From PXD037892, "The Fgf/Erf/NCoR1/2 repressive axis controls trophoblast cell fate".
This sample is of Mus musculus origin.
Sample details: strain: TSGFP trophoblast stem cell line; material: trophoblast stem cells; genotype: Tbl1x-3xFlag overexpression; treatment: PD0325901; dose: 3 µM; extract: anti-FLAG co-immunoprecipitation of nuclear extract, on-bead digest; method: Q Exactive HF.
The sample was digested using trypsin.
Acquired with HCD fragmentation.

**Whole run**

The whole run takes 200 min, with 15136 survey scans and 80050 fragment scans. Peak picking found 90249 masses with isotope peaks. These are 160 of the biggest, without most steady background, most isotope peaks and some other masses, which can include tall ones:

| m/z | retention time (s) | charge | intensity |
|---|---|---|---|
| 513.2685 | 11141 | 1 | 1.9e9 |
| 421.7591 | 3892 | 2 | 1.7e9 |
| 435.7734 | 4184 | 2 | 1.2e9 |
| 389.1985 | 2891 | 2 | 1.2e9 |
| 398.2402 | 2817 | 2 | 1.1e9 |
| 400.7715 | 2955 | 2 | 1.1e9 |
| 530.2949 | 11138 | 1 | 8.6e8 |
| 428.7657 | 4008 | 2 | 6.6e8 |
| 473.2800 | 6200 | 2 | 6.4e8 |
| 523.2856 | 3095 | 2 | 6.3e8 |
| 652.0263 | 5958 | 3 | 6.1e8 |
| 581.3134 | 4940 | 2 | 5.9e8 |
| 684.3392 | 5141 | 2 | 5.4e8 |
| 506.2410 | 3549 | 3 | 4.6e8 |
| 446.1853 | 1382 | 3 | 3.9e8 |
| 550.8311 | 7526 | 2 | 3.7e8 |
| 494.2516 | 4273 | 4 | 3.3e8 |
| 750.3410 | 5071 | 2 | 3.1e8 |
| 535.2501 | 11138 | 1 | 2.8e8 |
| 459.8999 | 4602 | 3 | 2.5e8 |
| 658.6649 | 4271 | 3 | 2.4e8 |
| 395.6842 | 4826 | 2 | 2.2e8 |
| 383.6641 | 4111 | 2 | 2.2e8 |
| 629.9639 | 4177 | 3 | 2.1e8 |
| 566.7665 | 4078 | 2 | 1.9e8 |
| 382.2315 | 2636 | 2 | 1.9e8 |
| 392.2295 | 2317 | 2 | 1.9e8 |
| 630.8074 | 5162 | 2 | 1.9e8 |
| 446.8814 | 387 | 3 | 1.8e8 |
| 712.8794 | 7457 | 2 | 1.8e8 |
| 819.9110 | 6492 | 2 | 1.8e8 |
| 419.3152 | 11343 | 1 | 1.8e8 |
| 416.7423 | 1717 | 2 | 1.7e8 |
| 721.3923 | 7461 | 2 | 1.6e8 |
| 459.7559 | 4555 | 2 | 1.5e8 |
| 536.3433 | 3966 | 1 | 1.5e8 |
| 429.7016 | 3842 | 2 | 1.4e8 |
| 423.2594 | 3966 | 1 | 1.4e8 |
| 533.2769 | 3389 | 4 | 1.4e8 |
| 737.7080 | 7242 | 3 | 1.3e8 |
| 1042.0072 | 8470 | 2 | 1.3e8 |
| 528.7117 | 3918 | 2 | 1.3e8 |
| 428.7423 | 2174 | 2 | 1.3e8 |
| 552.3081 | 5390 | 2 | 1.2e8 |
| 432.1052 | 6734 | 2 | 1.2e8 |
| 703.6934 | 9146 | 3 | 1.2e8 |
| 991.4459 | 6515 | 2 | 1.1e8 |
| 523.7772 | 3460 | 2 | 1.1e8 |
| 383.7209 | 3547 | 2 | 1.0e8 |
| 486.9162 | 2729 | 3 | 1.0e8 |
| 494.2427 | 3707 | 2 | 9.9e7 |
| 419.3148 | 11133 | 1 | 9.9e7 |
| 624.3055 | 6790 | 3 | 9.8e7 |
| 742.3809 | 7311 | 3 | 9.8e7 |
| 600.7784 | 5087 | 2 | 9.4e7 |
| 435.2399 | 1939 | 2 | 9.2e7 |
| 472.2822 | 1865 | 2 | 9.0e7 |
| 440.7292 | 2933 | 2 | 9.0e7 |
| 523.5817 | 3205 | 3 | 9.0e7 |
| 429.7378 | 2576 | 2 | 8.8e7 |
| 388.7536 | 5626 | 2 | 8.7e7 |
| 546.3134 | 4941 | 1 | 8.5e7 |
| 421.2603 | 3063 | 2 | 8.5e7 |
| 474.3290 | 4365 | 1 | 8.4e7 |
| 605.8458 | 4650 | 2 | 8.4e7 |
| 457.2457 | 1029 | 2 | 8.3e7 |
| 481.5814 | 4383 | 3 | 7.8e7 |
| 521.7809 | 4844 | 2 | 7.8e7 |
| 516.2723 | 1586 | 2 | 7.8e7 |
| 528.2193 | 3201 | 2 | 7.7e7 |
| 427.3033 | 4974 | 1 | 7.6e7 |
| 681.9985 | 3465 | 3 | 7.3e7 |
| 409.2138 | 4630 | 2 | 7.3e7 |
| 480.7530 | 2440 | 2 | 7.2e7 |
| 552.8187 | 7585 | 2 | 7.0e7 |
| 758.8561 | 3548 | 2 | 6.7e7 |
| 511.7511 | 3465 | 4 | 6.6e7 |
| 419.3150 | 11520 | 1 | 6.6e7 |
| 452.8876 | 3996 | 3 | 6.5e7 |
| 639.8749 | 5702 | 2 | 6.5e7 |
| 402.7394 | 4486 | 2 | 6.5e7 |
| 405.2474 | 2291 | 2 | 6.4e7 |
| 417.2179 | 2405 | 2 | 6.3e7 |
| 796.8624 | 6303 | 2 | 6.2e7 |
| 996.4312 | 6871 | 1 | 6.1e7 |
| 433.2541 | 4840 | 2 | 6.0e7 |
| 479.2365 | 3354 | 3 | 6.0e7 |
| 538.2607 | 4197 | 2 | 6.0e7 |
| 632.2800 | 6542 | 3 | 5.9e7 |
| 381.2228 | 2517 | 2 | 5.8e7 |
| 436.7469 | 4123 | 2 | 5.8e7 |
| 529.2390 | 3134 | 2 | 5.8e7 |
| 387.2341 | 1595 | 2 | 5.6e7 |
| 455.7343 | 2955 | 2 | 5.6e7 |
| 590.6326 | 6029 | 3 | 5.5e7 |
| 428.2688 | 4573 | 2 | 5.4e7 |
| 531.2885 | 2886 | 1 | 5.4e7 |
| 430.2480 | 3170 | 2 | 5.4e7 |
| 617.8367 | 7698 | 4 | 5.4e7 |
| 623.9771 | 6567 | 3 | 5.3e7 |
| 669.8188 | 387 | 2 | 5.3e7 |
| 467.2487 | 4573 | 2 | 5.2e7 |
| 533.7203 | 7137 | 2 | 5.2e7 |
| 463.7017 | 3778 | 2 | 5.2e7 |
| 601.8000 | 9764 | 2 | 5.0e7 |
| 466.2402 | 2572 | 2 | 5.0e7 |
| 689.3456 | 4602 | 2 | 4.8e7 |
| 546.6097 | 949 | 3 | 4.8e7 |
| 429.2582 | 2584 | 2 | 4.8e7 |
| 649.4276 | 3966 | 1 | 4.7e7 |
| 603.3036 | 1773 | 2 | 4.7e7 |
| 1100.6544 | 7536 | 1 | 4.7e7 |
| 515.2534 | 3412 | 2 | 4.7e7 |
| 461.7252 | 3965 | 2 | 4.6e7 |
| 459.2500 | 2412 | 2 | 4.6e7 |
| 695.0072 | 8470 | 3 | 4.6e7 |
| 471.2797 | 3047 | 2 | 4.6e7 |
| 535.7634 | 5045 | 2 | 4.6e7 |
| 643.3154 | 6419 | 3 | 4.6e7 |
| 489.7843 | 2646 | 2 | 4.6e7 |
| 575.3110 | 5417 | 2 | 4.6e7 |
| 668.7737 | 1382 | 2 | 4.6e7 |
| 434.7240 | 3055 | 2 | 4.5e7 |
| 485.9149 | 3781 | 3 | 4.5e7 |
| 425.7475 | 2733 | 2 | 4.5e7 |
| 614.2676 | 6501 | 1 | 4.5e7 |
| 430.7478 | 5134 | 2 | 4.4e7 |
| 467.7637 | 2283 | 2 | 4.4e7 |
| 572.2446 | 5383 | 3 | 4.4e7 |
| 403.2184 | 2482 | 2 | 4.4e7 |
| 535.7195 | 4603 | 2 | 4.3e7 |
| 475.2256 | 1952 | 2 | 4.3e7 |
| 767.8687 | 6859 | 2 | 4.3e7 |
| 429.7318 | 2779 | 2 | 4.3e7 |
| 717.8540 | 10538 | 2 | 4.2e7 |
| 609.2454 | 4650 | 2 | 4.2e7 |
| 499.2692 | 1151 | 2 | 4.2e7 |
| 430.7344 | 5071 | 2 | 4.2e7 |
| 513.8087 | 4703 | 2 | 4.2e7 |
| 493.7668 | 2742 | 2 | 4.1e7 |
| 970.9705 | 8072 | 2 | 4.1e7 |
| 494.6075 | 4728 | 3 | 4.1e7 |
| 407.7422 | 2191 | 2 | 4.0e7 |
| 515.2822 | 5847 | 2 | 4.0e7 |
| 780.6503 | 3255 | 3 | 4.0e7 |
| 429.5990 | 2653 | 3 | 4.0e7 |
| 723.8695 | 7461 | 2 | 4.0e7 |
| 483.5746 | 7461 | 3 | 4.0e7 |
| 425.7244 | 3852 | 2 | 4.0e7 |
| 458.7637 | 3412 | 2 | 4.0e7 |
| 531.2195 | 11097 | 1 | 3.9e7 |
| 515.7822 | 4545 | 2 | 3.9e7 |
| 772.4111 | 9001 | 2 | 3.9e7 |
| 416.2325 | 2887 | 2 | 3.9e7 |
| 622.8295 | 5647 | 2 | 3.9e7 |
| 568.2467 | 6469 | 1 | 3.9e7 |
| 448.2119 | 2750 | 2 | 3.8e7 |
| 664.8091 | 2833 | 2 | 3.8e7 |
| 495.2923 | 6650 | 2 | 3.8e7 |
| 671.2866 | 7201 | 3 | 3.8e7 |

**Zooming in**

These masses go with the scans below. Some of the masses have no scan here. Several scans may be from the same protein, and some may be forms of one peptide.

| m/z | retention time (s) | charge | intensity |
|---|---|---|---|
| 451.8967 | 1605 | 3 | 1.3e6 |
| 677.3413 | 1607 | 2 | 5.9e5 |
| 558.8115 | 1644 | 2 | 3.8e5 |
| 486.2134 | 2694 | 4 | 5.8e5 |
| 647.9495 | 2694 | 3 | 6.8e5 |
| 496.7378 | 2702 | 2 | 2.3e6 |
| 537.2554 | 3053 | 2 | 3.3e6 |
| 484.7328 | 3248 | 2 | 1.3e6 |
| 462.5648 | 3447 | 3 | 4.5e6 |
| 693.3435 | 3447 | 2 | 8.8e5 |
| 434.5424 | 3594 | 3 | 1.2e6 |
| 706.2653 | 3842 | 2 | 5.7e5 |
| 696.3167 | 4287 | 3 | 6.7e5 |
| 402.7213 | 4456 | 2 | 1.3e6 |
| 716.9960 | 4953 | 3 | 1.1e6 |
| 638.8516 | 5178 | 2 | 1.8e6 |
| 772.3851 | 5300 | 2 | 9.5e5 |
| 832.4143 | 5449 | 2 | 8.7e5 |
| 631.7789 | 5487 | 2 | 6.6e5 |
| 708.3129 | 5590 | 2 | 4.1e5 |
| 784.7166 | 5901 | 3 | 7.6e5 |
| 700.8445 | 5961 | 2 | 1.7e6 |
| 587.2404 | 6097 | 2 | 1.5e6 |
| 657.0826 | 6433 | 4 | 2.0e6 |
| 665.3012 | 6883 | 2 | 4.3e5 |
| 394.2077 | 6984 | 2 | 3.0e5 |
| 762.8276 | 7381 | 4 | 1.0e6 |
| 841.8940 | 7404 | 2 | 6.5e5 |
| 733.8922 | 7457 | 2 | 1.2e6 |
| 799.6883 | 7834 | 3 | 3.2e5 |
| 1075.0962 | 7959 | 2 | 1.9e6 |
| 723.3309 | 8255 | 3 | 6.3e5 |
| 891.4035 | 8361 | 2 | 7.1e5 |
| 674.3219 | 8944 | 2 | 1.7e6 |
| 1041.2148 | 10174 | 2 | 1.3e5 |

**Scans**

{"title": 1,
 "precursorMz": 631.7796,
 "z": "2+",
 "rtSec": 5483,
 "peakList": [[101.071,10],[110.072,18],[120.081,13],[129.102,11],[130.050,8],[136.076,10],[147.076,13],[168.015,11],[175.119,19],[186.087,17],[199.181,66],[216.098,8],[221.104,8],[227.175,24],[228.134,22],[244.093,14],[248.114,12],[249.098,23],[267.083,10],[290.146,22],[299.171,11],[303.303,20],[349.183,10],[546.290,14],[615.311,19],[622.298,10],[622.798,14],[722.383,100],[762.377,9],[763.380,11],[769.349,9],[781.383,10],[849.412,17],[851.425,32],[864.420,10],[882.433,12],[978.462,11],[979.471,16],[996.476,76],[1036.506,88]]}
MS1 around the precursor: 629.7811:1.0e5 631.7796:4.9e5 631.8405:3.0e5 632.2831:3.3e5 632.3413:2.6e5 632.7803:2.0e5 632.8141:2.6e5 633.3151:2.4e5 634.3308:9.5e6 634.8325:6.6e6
Match: LNLSHSETNVC(+45.99) - 99%
Protein: Inactive tyrosine-protein kinase PRAG1 (Prag1, Q571I4)
Fragment ions:
110.072: H immonium
168.015: y1+
228.134: b2+
267.083: y2+
763.380: b7-H2O+
781.383: b7+
864.420: b8-H2O+
882.433: b8+
978.462: b9-H2O+
996.476: b9+

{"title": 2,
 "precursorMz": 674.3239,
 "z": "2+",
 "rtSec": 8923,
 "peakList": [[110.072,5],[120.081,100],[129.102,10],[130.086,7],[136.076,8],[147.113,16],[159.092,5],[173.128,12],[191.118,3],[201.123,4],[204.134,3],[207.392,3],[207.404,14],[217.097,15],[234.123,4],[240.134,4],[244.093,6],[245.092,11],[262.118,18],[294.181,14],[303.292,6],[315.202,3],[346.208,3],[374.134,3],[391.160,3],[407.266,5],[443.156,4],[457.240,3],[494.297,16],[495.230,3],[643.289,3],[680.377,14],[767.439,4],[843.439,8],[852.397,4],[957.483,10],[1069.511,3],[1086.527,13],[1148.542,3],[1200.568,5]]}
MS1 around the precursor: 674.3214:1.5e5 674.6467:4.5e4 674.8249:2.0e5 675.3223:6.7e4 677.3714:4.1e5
Match: FNENYWSLFK - 99%
Protein: Inactive tyrosine-protein kinase PRAG1 (Prag1, Q571I4)
Fragment ions:
120.081: F immonium
129.102: y1-H2O+
130.086: y1-NH3+
136.076: Y immonium
147.113: y1+
159.092: W immonium
173.128: SL-CO internal
201.123: SL internal
234.123: a2+
244.093: NE internal
245.092: b2-NH3+
262.118: b2+
294.181: y2+
374.134: b3-NH3+
391.160: b3+
407.266: y3+
494.297: y4+
680.377: y5+
843.439: y6+
957.483: y7+
1086.527: y8+
1200.568: y9+

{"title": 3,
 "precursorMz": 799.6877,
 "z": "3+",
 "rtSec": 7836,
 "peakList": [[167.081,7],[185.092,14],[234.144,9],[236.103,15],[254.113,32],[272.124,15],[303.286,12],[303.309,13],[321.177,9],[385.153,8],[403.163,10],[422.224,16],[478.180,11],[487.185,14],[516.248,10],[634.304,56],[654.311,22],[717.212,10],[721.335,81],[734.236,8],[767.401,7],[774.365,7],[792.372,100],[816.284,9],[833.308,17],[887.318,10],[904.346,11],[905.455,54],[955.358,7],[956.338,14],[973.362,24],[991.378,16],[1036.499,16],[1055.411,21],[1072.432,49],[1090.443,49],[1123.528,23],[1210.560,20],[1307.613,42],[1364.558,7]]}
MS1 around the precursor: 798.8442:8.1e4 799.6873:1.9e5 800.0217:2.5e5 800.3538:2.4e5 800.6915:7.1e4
Match: QDC(+45.99)GHFVASVPSSMLASPDTSSK - 99%
Protein: Inactive tyrosine-protein kinase PRAG1 (Prag1, Q571I4)
Fragment ions:
167.081: PS-H2O internal
185.092: PS internal
234.144: y2+
254.113: PSS-H2O internal
272.124: PSS internal
321.177: y3+
403.163: PSSM internal
422.224: y4+
487.185: b9-H2O++
516.248: PSSML internal
634.304: y6+
654.311: y13++
717.212: b6-NH3+
721.335: y7+
734.236: b6+
774.365: y8-H2O+
792.372: y8+
816.284: b7-NH3+
833.308: b7+
887.318: b8-NH3+
904.346: b8+
905.455: y9+
973.362: b9-H2O+
991.378: b9+
1036.499: y10+
1072.432: b10-H2O+
1090.443: b10+
1123.528: y11+
1210.560: y12+
1307.613: y13+

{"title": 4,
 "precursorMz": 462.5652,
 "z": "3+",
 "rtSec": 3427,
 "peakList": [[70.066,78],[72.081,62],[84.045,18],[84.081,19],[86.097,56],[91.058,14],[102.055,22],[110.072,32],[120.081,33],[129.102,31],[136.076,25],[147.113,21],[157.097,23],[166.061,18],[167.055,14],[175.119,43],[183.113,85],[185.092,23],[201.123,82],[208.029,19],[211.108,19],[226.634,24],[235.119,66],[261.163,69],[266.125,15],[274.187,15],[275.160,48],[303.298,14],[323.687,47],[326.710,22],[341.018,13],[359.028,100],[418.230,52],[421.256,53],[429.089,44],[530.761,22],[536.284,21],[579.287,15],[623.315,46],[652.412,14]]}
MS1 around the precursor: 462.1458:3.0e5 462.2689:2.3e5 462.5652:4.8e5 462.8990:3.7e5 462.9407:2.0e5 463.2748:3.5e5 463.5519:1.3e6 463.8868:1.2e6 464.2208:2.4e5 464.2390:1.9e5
Match: EVPHQTASDFVR - 99%
Protein: Inactive tyrosine-protein kinase PRAG1 (Prag1, Q571I4)
Fragment ions:
70.066: P immonium
72.081: V immonium
84.045: E-H2O immonium
102.055: a1+
110.072: H immonium
120.081: F immonium
175.119: y1+
201.123: a2+
211.108: b2-H2O+
274.187: y2+
421.256: y3+
530.761: y9++
536.284: y4+
579.287: y10++
623.315: y5+

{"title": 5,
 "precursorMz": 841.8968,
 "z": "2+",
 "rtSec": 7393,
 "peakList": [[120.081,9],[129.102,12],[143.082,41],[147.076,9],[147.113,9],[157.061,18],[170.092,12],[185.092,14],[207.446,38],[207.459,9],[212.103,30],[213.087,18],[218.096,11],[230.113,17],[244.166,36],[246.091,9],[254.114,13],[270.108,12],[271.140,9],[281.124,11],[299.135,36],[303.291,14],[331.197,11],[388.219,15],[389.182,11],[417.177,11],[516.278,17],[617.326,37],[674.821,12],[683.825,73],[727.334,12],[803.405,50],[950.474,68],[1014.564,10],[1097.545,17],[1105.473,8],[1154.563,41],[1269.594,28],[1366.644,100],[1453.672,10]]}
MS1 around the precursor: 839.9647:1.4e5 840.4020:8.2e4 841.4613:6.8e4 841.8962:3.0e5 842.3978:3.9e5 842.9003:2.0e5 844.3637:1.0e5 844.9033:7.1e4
Match: AASSPDGFFWTQGSPK - 99%
Protein: Inactive tyrosine-protein kinase PRAG1 (Prag1, Q571I4)
Fragment ions:
120.081: F immonium
129.102: y1-H2O+
143.082: b2+
147.113: y1+
185.092: SP internal
212.103: b3-H2O+
213.087: PD internal
230.113: b3+
244.166: y2+
270.108: PDG internal
299.135: b4-H2O+
331.197: y3+
388.219: y4+
417.177: PDGF internal
516.278: y5+
617.326: y6+
674.821: y12-H2O++
683.825: y12++
727.334: y13++
803.405: y7+
950.474: y8+
1097.545: y9+
1154.563: y10+
1269.594: y11+
1366.644: y12+
1453.672: y13+

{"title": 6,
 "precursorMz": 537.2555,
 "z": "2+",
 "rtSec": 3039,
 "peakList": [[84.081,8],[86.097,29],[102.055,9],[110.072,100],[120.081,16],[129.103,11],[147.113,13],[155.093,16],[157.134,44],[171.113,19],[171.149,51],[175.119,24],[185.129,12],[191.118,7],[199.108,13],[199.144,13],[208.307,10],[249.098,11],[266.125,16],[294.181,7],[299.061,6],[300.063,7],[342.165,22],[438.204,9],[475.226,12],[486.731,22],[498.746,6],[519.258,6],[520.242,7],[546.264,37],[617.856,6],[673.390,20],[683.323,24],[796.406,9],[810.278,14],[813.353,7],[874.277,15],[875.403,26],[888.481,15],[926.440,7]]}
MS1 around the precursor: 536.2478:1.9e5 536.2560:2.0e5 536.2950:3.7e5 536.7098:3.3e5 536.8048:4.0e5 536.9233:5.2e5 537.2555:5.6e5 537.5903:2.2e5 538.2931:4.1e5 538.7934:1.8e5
Match: TPPSWSQDR - 90%
Protein: Inactive tyrosine-protein kinase PRAG1 (Prag1, Q571I4)
Fragment ions:
171.113: a2+
175.119: y1+
199.108: b2+
438.204: y7++
486.731: y8++
875.403: y7+
Apparently also in the isolation window: HQAFEAELHANADR, 3+, precursor 536.92. Ions: b2+ 266.125, y4+ 475.226, y5+ 546.264, y6+ 683.323, y7+ 796.406, b7+ 813.353, b8+ 926.440

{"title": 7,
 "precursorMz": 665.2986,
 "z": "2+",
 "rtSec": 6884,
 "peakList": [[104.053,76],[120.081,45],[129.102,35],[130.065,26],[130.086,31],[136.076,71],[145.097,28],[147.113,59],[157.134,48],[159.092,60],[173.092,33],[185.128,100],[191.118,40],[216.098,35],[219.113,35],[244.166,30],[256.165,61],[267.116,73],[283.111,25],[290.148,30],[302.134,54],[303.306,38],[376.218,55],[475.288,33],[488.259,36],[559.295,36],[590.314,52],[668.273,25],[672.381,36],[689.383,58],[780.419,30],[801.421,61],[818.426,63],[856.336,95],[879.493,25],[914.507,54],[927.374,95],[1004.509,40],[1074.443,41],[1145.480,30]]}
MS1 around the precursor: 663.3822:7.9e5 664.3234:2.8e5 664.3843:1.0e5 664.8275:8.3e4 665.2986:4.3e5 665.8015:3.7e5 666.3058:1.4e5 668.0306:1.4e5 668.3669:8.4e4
Match: LAAFAGMTSSC(+45.99)PK - 90%
Protein: Inactive tyrosine-protein kinase PRAG1 (Prag1, Q571I4)
Fragment ions:
104.053: M immonium
120.081: F immonium
129.102: y1-H2O+
130.086: y1-NH3+
147.113: y1+
157.134: a2+
185.128: b2+
244.166: y2+
256.165: b3+
290.148: AAF internal
668.273: y6+
856.336: y8+
927.374: y9+
1074.443: y10+
1145.480: y11+

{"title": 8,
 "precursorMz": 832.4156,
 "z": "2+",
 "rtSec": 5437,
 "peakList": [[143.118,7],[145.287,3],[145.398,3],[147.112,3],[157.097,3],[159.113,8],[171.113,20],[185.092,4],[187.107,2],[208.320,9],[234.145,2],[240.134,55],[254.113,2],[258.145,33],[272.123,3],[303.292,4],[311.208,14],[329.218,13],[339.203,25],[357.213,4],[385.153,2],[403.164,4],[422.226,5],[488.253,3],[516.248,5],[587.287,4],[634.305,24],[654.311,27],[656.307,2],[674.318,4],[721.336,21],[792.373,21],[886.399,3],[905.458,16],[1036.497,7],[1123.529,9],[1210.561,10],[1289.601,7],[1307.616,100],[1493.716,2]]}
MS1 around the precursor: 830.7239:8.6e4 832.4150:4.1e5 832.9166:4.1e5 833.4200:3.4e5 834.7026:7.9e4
Relative to scan 3, this peptide measures about 733.22 Da lighter. The peaks in common include that scan's y7+, y8+, y9+, y10+, y11+, y12+, y13+ and y13++. Shifted by that mass: that scan's b10+ to 357.213 (b4+ here).
Match: VASVPSSMLASPDTSSK - 99%
Protein: Inactive tyrosine-protein kinase PRAG1 (Prag1, Q571I4)
Fragment ions:
143.118: a2+
147.112: y1+
157.097: PS-CO internal
159.113: SV-CO internal
171.113: b2+
185.092: PS internal
187.107: SV internal
234.145: y2+
240.134: b3-H2O+
254.113: PSS-H2O internal
258.145: b3+
272.123: PSS internal
329.218: a4+
339.203: b4-H2O+
357.213: b4+
403.164: PSSM internal
422.226: y4+
516.248: PSSML internal
587.287: PSSMLA internal
634.305: y6+
654.311: y13++
721.336: y7+
792.373: y8+
905.458: y9+
1036.497: y10+
1123.529: y11+
1210.561: y12+
1289.601: y13-H2O+
1307.616: y13+
1493.716: y15+

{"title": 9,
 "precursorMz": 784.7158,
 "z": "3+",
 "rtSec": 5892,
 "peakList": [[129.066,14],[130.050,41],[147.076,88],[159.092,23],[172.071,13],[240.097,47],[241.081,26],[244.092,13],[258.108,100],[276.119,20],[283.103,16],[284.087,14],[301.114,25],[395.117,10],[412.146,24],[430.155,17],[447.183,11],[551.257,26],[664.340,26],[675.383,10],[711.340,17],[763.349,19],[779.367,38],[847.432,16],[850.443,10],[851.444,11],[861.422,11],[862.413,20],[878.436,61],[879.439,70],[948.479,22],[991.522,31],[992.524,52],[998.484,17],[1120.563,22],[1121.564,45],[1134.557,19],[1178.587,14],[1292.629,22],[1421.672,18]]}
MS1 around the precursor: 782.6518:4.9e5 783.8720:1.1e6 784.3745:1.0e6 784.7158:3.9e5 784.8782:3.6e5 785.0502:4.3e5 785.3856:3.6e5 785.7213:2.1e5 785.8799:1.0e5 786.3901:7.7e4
Match: EQVPAGHSQGQVWTGDTWIQK - 90%
Protein: Inactive tyrosine-protein kinase PRAG1 (Prag1, Q571I4)
Fragment ions:
159.092: W immonium
240.097: b2-H2O+
241.081: b2-NH3+
258.108: b2+
551.257: b11-H2O++
675.383: y5+
847.432: y7+
948.479: y8+
998.484: y18++
1134.557: y9+

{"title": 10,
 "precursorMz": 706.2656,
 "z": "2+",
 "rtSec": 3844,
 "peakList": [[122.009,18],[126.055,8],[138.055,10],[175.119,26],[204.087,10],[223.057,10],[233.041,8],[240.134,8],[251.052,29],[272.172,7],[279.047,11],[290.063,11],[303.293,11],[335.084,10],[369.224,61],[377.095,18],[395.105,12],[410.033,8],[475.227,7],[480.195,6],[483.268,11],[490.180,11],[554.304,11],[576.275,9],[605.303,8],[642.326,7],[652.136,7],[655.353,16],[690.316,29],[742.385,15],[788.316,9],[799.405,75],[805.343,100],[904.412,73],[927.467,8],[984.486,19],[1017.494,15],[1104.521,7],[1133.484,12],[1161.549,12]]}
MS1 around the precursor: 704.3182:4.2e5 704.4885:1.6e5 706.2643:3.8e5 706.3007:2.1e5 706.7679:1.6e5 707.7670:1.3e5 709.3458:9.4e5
Match: EC(+45.99)C(+45.99)GQGSTANPPR - 99%
Protein: Inactive tyrosine-protein kinase PRAG1 (Prag1, Q571I4)
Fragment ions:
175.119: y1+
251.052: a2+
272.172: y2+
279.047: b2+
335.084: C(+45.99)GQ internal
369.224: y3+
410.033: b3-H2O+
483.268: y4+
554.304: y5+
652.136: b6-H2O+
655.353: y6+
742.385: y7+
799.405: y8+
927.467: y9+
984.486: y10+
1133.484: y11+

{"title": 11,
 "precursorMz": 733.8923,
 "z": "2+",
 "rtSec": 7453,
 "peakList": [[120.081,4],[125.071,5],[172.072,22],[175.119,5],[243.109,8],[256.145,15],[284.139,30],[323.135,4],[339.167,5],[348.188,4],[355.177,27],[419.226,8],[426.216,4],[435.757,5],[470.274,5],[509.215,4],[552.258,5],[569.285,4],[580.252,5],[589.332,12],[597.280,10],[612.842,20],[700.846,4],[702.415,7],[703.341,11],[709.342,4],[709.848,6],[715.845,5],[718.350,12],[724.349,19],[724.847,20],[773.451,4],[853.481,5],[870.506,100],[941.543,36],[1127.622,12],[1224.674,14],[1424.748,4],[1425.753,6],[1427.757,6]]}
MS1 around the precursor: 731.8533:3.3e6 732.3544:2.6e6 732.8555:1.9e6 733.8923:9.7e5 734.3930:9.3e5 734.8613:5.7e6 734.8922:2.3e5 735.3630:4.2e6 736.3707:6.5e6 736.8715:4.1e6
Match: GNAPWAPALGLANSK - 99%
Protein: Inactive tyrosine-protein kinase PRAG1 (Prag1, Q571I4)
Fragment ions:
172.072: b2+
243.109: b3+
256.145: PW-CO internal
284.139: PW internal
323.135: b4-NH3+
348.188: y3+
355.177: APW internal
419.226: y4+
426.216: APWA internal
435.757: y9++
509.215: b5-NH3+
569.285: a6+
580.252: b6-NH3+
589.332: y6+
597.280: b6+
612.842: y12++
702.415: y7+
773.451: y8+
853.481: y9-NH3+
870.506: y9+
941.543: y10+
1127.622: y11+
1224.674: y12+

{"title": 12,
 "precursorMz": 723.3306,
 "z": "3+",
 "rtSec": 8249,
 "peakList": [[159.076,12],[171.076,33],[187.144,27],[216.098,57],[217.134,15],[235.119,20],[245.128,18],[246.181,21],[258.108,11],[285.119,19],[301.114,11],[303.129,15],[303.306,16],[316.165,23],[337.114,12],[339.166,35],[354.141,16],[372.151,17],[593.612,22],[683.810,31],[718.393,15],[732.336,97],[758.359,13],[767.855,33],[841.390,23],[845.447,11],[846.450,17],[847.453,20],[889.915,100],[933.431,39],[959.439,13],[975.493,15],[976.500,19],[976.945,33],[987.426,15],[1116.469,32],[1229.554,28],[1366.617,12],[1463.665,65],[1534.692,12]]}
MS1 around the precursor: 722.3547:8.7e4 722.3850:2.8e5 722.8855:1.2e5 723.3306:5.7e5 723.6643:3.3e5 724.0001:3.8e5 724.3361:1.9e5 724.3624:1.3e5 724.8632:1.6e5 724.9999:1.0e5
Match: SGASSPFAPHLENDYC(+45.99)SLVK - 99%
Protein: Inactive tyrosine-protein kinase PRAG1 (Prag1, Q571I4)
Fragment ions:
159.076: AS internal
216.098: b3+
217.134: PF-CO internal
235.119: PH internal
245.128: PF internal
246.181: y2+
285.119: b4-H2O+
303.129: b4+
316.165: PFA internal
372.151: b5-H2O+
683.810: y11++
732.336: y12++
758.359: y6+
767.855: y13++
841.390: y14++
889.915: y15++
933.431: y16++
976.945: y17++
987.426: y8+
1116.469: y9+
1229.554: y10+
1366.617: y11+
1463.665: y12+
1534.692: y13+

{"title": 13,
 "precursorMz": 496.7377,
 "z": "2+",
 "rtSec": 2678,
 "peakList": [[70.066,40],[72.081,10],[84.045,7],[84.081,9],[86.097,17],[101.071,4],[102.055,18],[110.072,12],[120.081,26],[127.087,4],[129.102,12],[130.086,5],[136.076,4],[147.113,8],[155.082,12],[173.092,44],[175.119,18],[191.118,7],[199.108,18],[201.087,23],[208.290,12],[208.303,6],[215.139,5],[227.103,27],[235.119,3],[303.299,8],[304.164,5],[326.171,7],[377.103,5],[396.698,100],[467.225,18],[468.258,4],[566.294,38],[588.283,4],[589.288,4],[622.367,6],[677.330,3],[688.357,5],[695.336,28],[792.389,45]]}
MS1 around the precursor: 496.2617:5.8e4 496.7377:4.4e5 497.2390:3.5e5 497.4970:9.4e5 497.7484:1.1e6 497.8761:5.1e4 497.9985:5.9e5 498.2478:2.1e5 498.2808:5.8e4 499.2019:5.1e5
Match: AEPEVYER - 99%
Protein: Inactive tyrosine-protein kinase PRAG1 (Prag1, Q571I4)
Fragment ions:
70.066: P immonium
72.081: V immonium
84.045: E-H2O immonium
102.055: E immonium
136.076: Y immonium
173.092: a2+
175.119: y1+
199.108: EP-CO internal
201.087: b2+
227.103: EP internal
304.164: y2+
326.171: PEV internal
396.698: y6++
467.225: y3+
566.294: y4+
677.330: y5-H2O+
695.336: y5+
792.389: y6+

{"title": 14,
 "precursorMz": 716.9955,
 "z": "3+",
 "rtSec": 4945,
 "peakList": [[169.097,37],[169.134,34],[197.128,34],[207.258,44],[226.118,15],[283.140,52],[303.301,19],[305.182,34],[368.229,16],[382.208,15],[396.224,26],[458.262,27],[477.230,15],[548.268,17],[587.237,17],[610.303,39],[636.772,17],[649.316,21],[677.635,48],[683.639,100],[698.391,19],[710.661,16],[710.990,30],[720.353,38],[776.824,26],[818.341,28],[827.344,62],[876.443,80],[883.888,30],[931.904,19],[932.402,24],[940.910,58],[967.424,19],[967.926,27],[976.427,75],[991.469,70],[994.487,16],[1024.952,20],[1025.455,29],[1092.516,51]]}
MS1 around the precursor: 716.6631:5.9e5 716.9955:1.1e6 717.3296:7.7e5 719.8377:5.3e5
Match: VPANLTSSC(+47.98)HTNGVATAGDSAK - 35%
Protein: Inactive tyrosine-protein kinase PRAG1 (Prag1, Q571I4), if the peptide is right
Fragment ions:
169.134: a2+
197.128: b2+
283.140: PAN internal
305.182: y3+
382.208: b4+
396.224: PANL internal
477.230: y5+
548.268: y6+
649.316: y7+
710.990: precursor-H2O+++
720.353: y8+
876.443: y10+
932.402: y19-H2O++
967.926: y20-H2O++
1025.455: y21++

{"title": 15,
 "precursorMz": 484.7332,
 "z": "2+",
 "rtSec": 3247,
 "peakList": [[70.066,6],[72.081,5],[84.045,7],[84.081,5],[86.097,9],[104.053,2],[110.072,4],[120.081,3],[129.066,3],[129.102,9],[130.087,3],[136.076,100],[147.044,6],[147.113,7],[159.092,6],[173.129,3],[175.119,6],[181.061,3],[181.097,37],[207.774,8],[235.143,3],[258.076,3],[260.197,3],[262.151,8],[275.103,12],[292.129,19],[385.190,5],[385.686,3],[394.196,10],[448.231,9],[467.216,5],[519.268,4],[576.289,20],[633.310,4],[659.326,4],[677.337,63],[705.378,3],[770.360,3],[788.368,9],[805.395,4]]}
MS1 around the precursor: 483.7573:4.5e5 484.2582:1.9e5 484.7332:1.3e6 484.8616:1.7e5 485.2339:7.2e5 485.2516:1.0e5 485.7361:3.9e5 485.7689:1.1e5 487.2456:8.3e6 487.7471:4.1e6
Match: YQTGAWSR - 99%
Protein: Inactive tyrosine-protein kinase PRAG1 (Prag1, Q571I4)
Fragment ions:
84.045: Q-NH3 immonium
129.066: GA internal
136.076: Y immonium
159.092: W immonium
175.119: y1+
262.151: y2+
275.103: b2-NH3+
292.129: b2+
394.196: y7-H2O++
448.231: y3+
519.268: y4+
576.289: y5+
659.326: y6-H2O+
677.337: y6+
788.368: y7-NH3+
805.395: y7+

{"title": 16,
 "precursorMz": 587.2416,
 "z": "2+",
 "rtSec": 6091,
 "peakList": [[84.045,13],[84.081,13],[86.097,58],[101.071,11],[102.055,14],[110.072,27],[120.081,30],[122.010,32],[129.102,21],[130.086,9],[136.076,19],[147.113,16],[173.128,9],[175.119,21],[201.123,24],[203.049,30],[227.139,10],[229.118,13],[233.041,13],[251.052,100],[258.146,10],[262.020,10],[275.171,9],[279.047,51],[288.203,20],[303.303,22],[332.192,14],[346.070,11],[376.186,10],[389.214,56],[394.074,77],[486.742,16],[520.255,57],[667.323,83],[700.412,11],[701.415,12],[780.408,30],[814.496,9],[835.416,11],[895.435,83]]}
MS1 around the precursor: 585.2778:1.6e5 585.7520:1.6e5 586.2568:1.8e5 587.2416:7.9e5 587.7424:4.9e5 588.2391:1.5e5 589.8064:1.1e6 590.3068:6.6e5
Match: C(+45.99)EDLFMGGQK - 99%
Protein: Inactive tyrosine-protein kinase PRAG1 (Prag1, Q571I4)
Fragment ions:
84.045: E-H2O immonium
84.081: K-NH3 immonium
86.097: L/I immonium
101.071: Q immonium
102.055: E immonium
120.081: F immonium
122.010: a1+
129.102: y1-H2O+
130.086: y1-NH3+
147.113: y1+
201.123: DL-CO internal
229.118: DL internal
251.052: a2+
258.146: y2-NH3+
275.171: y2+
279.047: b2+
332.192: y3+
376.186: DLF internal
389.214: y4+
394.074: b3+
520.255: y5+
667.323: y6+
780.408: y7+
895.435: y8+

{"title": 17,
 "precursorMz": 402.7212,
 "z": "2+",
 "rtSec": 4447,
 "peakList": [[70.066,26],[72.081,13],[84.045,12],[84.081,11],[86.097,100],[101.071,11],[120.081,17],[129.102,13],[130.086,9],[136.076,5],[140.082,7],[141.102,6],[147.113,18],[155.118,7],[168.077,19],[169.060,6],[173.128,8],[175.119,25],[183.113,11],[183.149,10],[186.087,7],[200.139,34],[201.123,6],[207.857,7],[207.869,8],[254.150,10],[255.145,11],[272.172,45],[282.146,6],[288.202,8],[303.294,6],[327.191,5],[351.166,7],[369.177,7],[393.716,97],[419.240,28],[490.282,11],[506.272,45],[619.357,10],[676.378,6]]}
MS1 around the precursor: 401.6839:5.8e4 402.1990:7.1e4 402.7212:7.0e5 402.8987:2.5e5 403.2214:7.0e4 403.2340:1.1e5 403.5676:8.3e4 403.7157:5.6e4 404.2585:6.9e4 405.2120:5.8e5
Match: QGLSFPR - 99%
Protein: Inactive tyrosine-protein kinase PRAG1 (Prag1, Q571I4)
Fragment ions:
70.066: P immonium
84.045: Q-NH3 immonium
86.097: L/I immonium
101.071: a1+
120.081: F immonium
168.077: b2-H2O+
169.060: b2-NH3+
173.128: LS-CO internal
175.119: y1+
183.113: LS-H2O internal
186.087: b2+
201.123: LS internal
255.145: y2-NH3+
272.172: y2+
282.146: b3-NH3+
369.177: b4-NH3+
393.716: precursor-H2O++
419.240: y3+
506.272: y4+
619.357: y5+
676.378: y6+

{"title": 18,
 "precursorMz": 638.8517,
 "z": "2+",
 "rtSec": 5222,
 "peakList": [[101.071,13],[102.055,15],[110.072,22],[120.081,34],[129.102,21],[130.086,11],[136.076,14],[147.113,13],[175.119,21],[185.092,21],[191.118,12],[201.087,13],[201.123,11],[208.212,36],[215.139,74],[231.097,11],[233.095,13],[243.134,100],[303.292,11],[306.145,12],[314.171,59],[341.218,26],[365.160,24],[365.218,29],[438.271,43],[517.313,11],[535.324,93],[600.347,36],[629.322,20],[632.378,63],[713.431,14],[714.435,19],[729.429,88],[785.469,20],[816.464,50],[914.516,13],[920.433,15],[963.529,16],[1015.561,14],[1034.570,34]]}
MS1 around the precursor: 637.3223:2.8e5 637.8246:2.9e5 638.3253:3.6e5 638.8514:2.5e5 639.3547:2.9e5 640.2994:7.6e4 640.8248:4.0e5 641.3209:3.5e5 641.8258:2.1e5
Match: LEAFSPPPPPPK - 99%
Protein: Inactive tyrosine-protein kinase PRAG1 (Prag1, Q571I4)
Fragment ions:
102.055: E immonium
120.081: F immonium
129.102: y1-H2O+
130.086: y1-NH3+
147.113: y1+
185.092: SP internal
201.087: EA internal
215.139: a2+
243.134: b2+
306.145: AFS internal
314.171: b3+
341.218: y3+
365.218: y7++
438.271: y4+
535.324: y5+
632.378: y6+
729.429: y7+
816.464: y8+
963.529: y9+
1034.570: y10+

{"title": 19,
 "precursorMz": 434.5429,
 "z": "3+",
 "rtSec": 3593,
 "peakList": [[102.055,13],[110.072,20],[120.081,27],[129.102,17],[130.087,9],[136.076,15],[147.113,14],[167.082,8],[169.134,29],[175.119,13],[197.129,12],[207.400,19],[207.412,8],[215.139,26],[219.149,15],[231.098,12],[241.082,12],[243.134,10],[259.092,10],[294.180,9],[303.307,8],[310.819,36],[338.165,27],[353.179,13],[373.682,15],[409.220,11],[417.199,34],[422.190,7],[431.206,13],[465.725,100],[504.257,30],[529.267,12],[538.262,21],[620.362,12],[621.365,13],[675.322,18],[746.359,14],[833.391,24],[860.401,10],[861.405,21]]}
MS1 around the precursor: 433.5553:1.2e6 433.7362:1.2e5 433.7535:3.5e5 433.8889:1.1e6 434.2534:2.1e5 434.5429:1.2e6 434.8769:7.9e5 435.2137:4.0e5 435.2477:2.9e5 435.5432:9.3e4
Match: EELPSAHESFR - 99%
Protein: Inactive tyrosine-protein kinase PRAG1 (Prag1, Q571I4)
Fragment ions:
102.055: a1+
110.072: H immonium
120.081: F immonium
175.119: y1+
215.139: EL-CO internal
231.098: a2+
241.082: b2-H2O+
243.134: EL internal
259.092: b2+
310.819: y8+++
338.165: y5++
373.682: y6++
409.220: y3+
417.199: y7++
465.725: y8++
538.262: y4+
675.322: y5+
746.359: y6+
833.391: y7+

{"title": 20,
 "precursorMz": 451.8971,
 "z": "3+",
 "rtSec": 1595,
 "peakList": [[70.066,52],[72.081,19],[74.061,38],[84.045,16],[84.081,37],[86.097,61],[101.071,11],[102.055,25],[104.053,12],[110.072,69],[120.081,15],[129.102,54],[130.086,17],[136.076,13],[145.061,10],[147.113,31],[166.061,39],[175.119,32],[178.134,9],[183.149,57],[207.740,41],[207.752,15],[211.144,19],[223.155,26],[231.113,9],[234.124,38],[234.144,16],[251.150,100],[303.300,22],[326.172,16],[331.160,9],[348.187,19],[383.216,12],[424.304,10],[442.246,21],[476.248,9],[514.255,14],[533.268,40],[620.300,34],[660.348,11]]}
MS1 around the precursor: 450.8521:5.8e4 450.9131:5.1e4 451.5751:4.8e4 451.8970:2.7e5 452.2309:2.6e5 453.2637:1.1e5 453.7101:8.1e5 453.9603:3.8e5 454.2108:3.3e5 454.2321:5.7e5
Match: LHPIDGTSGQNSK - 99%
Protein: Inactive tyrosine-protein kinase PRAG1 (Prag1, Q571I4)
Fragment ions:
70.066: P immonium
74.061: y1++
84.045: Q-NH3 immonium
84.081: K-NH3 immonium
86.097: L/I immonium
101.071: Q immonium
110.072: H immonium
129.102: y1-H2O+
130.086: y1-NH3+
145.061: SG internal
147.113: y1+
183.149: PI-CO internal
211.144: PI internal
223.155: a2+
234.144: y2+
251.150: b2+
326.172: PID internal
331.160: y3-NH3+
348.187: y3+
476.248: y4+
533.268: y5+
620.300: y6+

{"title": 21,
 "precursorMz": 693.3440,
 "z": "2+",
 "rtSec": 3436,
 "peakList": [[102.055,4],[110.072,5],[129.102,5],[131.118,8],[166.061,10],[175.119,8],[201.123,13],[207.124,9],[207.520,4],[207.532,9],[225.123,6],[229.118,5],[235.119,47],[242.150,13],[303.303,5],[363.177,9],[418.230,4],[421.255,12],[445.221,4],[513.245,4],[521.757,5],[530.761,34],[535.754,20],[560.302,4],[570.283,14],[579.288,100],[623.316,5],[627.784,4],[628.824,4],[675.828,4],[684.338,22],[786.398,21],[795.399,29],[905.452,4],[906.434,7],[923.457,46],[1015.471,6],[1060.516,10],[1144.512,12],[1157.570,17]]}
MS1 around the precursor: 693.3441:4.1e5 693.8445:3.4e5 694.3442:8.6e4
The same neutral mass as scan 4, in a different charge state and at about the same time. The peaks in common include scan 4's y1+, y3+, y5+, y9++ and y10++.
Match: EVPHQTASDFVR - 99%
Protein: Inactive tyrosine-protein kinase PRAG1 (Prag1, Q571I4)
Fragment ions:
102.055: a1+
110.072: H immonium
175.119: y1+
201.123: a2+
207.124: PH-CO internal
229.118: b2+
235.119: PH internal
363.177: PHQ internal
421.255: y3+
445.221: b4-H2O+
521.757: y9-H2O++
530.761: y9++
570.283: y10-H2O++
579.288: y10++
623.316: y5+
628.824: y11++
684.338: precursor-H2O++
795.399: y7+
905.452: y8-H2O+
906.434: y8-NH3+
923.457: y8+
1060.516: y9+
1157.570: y10+

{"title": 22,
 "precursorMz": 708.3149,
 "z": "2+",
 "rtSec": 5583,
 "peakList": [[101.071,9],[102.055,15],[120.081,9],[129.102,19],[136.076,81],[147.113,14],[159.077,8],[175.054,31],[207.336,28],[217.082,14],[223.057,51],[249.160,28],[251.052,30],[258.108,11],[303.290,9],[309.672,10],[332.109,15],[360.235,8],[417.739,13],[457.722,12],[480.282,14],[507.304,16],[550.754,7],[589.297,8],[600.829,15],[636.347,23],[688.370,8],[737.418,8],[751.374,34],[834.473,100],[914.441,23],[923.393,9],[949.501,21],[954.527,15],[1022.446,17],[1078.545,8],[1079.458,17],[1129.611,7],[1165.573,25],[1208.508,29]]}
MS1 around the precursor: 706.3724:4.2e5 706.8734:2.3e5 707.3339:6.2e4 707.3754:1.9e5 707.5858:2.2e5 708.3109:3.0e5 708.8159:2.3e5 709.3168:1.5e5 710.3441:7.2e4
Match: TC(+45.99)SEDPGSIYAVK - 99%
Protein: Inactive tyrosine-protein kinase PRAG1 (Prag1, Q571I4)
Fragment ions:
102.055: E immonium
129.102: y1-H2O+
136.076: Y immonium
147.113: y1+
217.082: SE internal
223.057: a2+
251.052: b2+
332.109: SED internal
417.739: y8++
480.282: y4+
589.297: PGSIYA internal
737.418: y7+
834.473: y8+
949.501: y9+
1078.545: y10+
1165.573: y11+

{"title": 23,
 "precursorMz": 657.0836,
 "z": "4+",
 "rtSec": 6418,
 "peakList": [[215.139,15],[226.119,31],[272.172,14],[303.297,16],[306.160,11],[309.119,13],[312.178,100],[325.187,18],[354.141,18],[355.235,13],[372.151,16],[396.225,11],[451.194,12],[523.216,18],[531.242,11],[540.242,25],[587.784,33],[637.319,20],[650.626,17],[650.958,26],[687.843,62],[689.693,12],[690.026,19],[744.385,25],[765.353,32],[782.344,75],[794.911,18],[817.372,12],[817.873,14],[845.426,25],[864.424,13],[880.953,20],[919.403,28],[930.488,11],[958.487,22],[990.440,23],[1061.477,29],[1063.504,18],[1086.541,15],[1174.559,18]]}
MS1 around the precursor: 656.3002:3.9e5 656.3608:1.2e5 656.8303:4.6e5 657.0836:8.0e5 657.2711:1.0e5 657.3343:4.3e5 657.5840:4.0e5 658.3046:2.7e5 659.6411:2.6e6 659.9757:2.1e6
Match: EGANPAPQVATTITVIAAHPEEDHR as its M+1 isotope - 99%
Protein: Inactive tyrosine-protein kinase PRAG1 (Prag1, Q571I4)
Fragment ions:
215.139: TI internal
226.119: PQ internal
312.178: y2+
325.187: PQV internal
354.141: b4-H2O+
355.235: VIAA internal
372.151: b4+
396.225: APQV internal
451.194: b5-H2O+
523.216: b6-NH3+
531.242: y9++
540.242: b6+
587.784: y10++
637.319: y11++
687.843: y12++
744.385: y13++
765.353: b8+
782.344: y6+
794.911: y14++
845.426: y15++
864.424: b9+
880.953: y16++
919.403: y7+
930.488: y17++
990.440: y8+
1061.477: y9+
1174.559: y10+

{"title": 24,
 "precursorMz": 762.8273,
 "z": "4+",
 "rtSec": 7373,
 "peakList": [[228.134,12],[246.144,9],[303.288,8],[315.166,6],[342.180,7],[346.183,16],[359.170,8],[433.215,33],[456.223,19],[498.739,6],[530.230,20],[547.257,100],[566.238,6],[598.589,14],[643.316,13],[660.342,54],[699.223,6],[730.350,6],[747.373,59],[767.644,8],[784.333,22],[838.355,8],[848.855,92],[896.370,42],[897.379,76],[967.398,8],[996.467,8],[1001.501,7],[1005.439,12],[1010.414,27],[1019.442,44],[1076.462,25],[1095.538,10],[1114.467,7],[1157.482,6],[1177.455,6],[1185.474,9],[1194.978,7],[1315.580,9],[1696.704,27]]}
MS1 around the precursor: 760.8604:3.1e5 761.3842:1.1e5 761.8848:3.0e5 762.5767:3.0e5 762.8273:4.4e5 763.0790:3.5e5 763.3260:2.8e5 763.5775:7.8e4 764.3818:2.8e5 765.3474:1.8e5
Match: LNLSHSETNVC(+45.99)AHDEPPFNC(+45.99)SLNSGNR as its M+1 isotope - 99%
Protein: Inactive tyrosine-protein kinase PRAG1 (Prag1, Q571I4)
Fragment ions:
228.134: b2+
315.166: NLS internal
342.180: PPF internal
346.183: y3+
359.170: PFN internal
433.215: y4+
456.223: PPFN internal
498.739: b9++
530.230: y5-NH3+
547.257: y5+
566.238: b15+++
598.589: b16+++
643.316: y6-NH3+
660.342: y6+
730.350: y7-NH3+
747.373: y7+
767.644: b20+++
784.333: b14++
848.855: b15++
896.370: y8+
897.379: b16++
996.467: b9+
1010.414: y9+
1019.442: b18++
1076.462: b19++
1095.538: b10+
1157.482: y10+
1185.474: b21-H2O++
1315.580: b12+
1696.704: b15+

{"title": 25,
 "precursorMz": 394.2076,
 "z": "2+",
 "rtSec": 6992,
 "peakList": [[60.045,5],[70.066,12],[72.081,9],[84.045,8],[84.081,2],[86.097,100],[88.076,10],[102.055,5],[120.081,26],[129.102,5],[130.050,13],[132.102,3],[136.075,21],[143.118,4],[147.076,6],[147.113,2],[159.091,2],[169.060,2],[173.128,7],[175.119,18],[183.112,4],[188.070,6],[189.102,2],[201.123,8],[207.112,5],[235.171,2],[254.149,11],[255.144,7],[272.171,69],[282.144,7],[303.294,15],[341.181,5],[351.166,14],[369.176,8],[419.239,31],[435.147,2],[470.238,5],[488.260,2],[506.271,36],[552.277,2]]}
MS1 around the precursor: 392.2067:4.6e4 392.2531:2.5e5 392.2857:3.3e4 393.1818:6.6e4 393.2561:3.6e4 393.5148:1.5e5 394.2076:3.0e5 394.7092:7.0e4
Compared with scan 17, this peptide measures about 17.03 Da lighter. The peaks in common include that scan's y1+, y2+, y3+ and y4+. Moved by the same mass: that scan's b2+ to 169.060.
Match: (-17.03)-QGLSFPR - 98%
Protein: Inactive tyrosine-protein kinase PRAG1 (Prag1, Q571I4)
Fragment ions:
60.045: S immonium
70.066: P immonium
84.045: a1+
86.097: L/I immonium
120.081: F immonium
169.060: b2+
173.128: LS-CO internal
175.119: y1+
183.112: LS-H2O internal
201.123: LS internal
254.149: a3+
255.144: y2-NH3+
272.171: y2+
282.144: b3+
341.181: a4+
351.166: b4-H2O+
369.176: b4+
419.239: y3+
488.260: y4-H2O+
506.271: y4+

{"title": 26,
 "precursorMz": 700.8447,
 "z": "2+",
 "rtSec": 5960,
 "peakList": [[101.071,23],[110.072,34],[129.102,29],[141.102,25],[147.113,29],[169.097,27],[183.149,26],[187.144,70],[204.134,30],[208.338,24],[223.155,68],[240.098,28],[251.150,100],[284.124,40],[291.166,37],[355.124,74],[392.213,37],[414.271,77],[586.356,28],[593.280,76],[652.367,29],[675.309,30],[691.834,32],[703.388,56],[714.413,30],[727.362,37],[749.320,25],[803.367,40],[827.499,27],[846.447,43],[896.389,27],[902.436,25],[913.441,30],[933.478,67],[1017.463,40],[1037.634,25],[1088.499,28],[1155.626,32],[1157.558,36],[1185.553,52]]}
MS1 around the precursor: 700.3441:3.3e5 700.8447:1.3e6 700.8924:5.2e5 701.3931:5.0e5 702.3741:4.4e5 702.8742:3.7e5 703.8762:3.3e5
Match: (-17.03)-QQDLSGHFLTSGK - 99%
Protein: Inactive tyrosine-protein kinase PRAG1 (Prag1, Q571I4)
Fragment ions:
101.071: Q immonium
110.072: H immonium
129.102: y1-H2O+
147.113: y1+
204.134: y2+
240.098: b2+
291.166: y3+
355.124: b3+
392.213: y4+
652.367: y6+
691.834: precursor-H2O++
749.320: b7+
846.447: y8+
896.389: b8+
933.478: y9+
Apparently also in the isolation window: TLPADVQSYYSR, 2+, precursor 700.35. Ions: y5+ 675.309, y6+ 803.367, y7+ 902.436, y8+ 1017.463, y9+ 1088.499, y10+ 1185.553

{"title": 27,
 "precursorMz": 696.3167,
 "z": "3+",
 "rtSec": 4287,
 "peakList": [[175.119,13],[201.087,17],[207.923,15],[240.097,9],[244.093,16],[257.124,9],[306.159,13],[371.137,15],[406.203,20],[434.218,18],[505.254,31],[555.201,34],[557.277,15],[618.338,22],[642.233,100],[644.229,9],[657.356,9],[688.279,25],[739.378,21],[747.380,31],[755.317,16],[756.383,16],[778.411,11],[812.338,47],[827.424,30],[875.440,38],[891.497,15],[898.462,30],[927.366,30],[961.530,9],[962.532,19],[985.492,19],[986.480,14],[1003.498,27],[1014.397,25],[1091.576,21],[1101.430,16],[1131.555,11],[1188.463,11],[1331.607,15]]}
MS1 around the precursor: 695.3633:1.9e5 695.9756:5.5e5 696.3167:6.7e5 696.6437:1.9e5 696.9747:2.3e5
Match: KPSLNSEAASSSDGLSC(+45.99)GSSR as its M+1 isotope - 90%
Protein: Inactive tyrosine-protein kinase PRAG1 (Prag1, Q571I4)
Fragment ions:
175.119: y1+
201.087: EA internal
406.203: y4+
555.201: y5+
642.233: y6+
755.317: y7+
756.383: b7+
812.338: y8+
827.424: b8+
898.462: b9+
927.366: y9+
985.492: b10+
1014.397: y10+
1101.430: y11+
1188.463: y12+
1331.607: b14+

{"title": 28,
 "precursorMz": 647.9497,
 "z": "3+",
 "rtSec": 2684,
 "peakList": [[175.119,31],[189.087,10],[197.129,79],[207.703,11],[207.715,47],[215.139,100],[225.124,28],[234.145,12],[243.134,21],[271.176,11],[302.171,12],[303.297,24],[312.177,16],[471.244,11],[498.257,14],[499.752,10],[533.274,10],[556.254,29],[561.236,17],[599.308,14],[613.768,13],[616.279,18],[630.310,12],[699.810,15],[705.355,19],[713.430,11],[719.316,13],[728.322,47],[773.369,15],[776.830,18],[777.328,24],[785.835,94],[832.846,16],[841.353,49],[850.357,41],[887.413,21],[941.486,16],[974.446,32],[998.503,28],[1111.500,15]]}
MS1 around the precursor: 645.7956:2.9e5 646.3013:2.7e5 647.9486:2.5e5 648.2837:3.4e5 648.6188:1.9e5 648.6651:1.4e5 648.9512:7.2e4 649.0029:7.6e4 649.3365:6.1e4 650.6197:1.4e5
Match: ELEN(+0.98)GTADHSNSSTWHR - 99%
Protein: Inactive tyrosine-protein kinase PRAG1 (Prag1, Q571I4)
Fragment ions:
175.119: y1+
189.087: ST internal
215.139: a2+
225.124: b2-H2O+
243.134: b2+
312.177: y2+
498.257: y3+
556.254: y9++
599.308: y4+
613.768: y10++
699.810: y12++
719.316: y13-H2O++
728.322: y13++
773.369: y6+
776.830: y14-H2O++
777.328: y14-NH3++
785.835: y14++
841.353: y15-H2O++
850.357: y15++
887.413: y7+
974.446: y8+
1111.500: y9+

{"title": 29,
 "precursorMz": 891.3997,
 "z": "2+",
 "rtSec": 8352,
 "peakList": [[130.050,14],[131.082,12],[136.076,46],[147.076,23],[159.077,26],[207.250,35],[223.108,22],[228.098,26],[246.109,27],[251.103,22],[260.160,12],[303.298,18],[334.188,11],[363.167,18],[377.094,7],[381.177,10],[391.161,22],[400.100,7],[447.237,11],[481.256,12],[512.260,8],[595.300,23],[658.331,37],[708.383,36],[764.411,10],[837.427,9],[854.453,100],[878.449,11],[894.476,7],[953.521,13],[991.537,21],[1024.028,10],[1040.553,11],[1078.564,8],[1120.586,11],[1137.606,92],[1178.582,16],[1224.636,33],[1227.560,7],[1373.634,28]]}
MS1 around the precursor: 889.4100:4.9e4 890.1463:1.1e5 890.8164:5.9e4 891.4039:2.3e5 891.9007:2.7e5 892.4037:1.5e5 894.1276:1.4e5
Match: SASYC(+45.99)SPSVPVHFNIQ - 99%
Protein: Inactive tyrosine-protein kinase PRAG1 (Prag1, Q571I4)
Fragment ions:
130.050: y1-NH3+
131.082: a2+
136.076: Y immonium
147.076: y1+
159.077: b2+
223.108: SY-CO internal
228.098: b3-H2O+
246.109: b3+
251.103: SY internal
260.160: y2+
334.188: PVH internal
391.161: b4-H2O+
400.100: SYC(+45.99) internal
481.256: PVHF internal
512.260: HFNI internal
595.300: PVHFN internal
658.331: y5+
708.383: PVHFNI internal
837.427: y7-NH3+
854.453: y7+
953.521: y8+
1040.553: y9+
1120.586: y10-NH3+
1137.606: y10+
1224.636: y11+
1373.634: y12+

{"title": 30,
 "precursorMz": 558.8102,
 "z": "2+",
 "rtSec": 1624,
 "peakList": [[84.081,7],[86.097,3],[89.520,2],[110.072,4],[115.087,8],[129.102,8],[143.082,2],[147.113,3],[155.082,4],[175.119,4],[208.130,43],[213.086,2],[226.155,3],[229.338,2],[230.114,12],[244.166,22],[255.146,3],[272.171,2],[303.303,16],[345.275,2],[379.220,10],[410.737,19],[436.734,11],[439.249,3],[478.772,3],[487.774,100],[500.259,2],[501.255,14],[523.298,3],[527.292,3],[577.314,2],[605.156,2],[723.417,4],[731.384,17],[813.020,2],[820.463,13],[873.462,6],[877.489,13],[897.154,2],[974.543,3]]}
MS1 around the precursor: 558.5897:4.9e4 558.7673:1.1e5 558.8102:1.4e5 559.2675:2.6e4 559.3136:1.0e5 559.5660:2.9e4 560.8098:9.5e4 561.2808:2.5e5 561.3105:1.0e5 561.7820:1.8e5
Match: AAPGPPRPEPK - 99%
Protein: Inactive tyrosine-protein kinase PRAG1 (Prag1, Q571I4)
Fragment ions:
84.081: K-NH3 immonium
115.087: a2+
129.102: y1-H2O+
143.082: b2+
147.113: y1+
155.082: PG internal
226.155: y2-H2O+
244.166: y2+
410.737: y7++
439.249: y8++
478.772: y9-H2O++
487.774: y9++
523.298: y10++
723.417: y6+
820.463: y7+
873.462: b9+
877.489: y8+
974.543: y9+

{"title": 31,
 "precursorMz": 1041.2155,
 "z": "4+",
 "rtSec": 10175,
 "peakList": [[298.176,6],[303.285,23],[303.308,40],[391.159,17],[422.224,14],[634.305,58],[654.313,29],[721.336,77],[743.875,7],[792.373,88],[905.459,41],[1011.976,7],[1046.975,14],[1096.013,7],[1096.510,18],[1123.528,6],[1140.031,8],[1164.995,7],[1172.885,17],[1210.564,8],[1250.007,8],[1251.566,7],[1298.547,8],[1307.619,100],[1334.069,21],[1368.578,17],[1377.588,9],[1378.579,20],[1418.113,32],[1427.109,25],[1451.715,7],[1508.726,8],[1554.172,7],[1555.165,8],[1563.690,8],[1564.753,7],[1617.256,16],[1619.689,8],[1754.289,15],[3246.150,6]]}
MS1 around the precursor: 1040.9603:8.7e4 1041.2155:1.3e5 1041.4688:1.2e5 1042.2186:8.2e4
Match: SASYC(+45.99)SPSVPVHFNIQQDC(+45.99)GHFVASVPSSMLASPDTSSK as its M+2 isotope - 90%
Protein: Inactive tyrosine-protein kinase PRAG1 (Prag1, Q571I4)
Fragment ions:
391.159: b4-H2O+
422.224: y4+
634.305: y6+
654.313: y13++
721.336: y7+
792.373: y8+
905.459: y9+
1123.528: y11+
1210.564: y12+
1298.547: b23++
1307.619: y13+
1334.069: b24++
1368.578: b25-H2O++
1377.588: b25++
1418.113: b26-H2O++
1427.109: b26++
1554.172: b29-NH3++
1564.753: y16+
1619.689: b30-NH3++

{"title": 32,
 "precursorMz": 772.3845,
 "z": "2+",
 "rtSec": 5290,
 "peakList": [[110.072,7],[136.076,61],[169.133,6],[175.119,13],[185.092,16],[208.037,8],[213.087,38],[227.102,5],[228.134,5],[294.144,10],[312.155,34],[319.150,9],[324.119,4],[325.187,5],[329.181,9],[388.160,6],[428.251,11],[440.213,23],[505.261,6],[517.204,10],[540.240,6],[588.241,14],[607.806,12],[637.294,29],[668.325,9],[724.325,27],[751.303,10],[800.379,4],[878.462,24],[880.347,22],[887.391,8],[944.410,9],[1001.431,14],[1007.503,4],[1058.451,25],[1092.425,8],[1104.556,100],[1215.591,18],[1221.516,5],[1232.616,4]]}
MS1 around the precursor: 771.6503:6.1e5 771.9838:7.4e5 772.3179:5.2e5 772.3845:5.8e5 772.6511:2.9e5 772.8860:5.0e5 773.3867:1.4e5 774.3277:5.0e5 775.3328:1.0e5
Match: DPVQPEPIYAESAK - 99%
Protein: Inactive tyrosine-protein kinase PRAG1 (Prag1, Q571I4)
Fragment ions:
136.076: Y immonium
185.092: a2+
213.087: b2+
227.102: PE internal
228.134: VQ internal
294.144: b3-H2O+
312.155: b3+
325.187: PVQ internal
440.213: b4+
505.261: y5+
607.806: y11-H2O++
668.325: y6+
878.462: y8+
1007.503: y9+
1104.556: y10+
1215.591: y11-NH3+
1232.616: y11+

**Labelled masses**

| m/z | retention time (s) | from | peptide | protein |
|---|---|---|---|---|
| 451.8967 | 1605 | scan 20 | LHPIDGTSGQNSK | Prag1 |
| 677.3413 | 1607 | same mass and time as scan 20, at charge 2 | LHPIDGTSGQNSK | Prag1 |
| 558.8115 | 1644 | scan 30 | AAPGPPRPEPK | Prag1 |
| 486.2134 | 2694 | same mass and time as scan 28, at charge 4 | ELEN(+0.98)GTADHSNSSTWHR | Prag1 |
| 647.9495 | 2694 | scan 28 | ELEN(+0.98)GTADHSNSSTWHR | Prag1 |
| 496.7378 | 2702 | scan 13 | AEPEVYER | Prag1 |
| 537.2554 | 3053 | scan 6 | TPPSWSQDR | Prag1 |
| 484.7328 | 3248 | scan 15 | YQTGAWSR | Prag1 |
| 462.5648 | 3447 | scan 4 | EVPHQTASDFVR | Prag1 |
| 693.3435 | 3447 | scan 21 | EVPHQTASDFVR | Prag1 |
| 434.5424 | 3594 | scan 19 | EELPSAHESFR | Prag1 |
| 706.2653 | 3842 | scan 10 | EC(+45.99)C(+45.99)GQGSTANPPR | Prag1 |
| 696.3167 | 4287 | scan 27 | KPSLNSEAASSSDGLSC(+45.99)GSSR as its M+1 isotope | Prag1 |
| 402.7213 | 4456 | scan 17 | QGLSFPR | Prag1 |
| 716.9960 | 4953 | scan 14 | VPANLTSSC(+47.98)HTNGVATAGDSAK (only a guess) | Prag1, if the peptide is right |
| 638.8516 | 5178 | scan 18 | LEAFSPPPPPPK | Prag1 |
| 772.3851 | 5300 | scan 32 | DPVQPEPIYAESAK | Prag1 |
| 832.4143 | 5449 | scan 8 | VASVPSSMLASPDTSSK | Prag1 |
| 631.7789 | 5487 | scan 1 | LNLSHSETNVC(+45.99) | Prag1 |
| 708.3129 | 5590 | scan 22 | TC(+45.99)SEDPGSIYAVK | Prag1 |
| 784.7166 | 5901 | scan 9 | EQVPAGHSQGQVWTGDTWIQK | Prag1 |
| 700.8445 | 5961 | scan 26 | (-17.03)-QQDLSGHFLTSGK | Prag1 |
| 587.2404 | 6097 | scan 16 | C(+45.99)EDLFMGGQK | Prag1 |
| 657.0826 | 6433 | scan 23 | EGANPAPQVATTITVIAAHPEEDHR as its M+1 isotope | Prag1 |
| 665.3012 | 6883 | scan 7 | LAAFAGMTSSC(+45.99)PK | Prag1 |
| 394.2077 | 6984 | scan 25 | (-17.03)-QGLSFPR | Prag1 |
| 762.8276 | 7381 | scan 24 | LNLSHSETNVC(+45.99)AHDEPPFNC(+45.99)SLNSGNR as its M+1 isotope | Prag1 |
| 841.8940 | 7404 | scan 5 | AASSPDGFFWTQGSPK | Prag1 |
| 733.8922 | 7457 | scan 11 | GNAPWAPALGLANSK | Prag1 |
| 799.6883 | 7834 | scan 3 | QDC(+45.99)GHFVASVPSSMLASPDTSSK | Prag1 |
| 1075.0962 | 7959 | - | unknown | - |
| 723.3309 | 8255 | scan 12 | SGASSPFAPHLENDYC(+45.99)SLVK | Prag1 |
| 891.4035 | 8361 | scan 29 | SASYC(+45.99)SPSVPVHFNIQ | Prag1 |
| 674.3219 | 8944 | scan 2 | FNENYWSLFK | Prag1 |
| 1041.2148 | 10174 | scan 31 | SASYC(+45.99)SPSVPVHFNIQQDC(+45.99)GHFVASVPSSMLASPDTSSK as its M+2 isotope | Prag1 |

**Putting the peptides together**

- Scans 1, 2, 3, 4, 5, 6, 7, 8, 9, 10, 11, 12, 13, 15, 16, 17, 18, 19, 20, 21, 22, 23, 24, 25, 26, 27, 28, 29, 30, 31 and 32: 29 peptides of Inactive tyrosine-protein kinase PRAG1 (Prag1, Q571I4). These scans cover residues 177-187, 190-202, 284-303, 308-348, 355-367, 383-396, 400-410, 412-466, 604-611, 632-661, 683-694, 800-815, 823-849, 866-880, 948-957, 962-971, 990-1002, 1011-1049, 1073-1084 and 1092-1099 of its 1373 residues. Scan 14 may belong here too.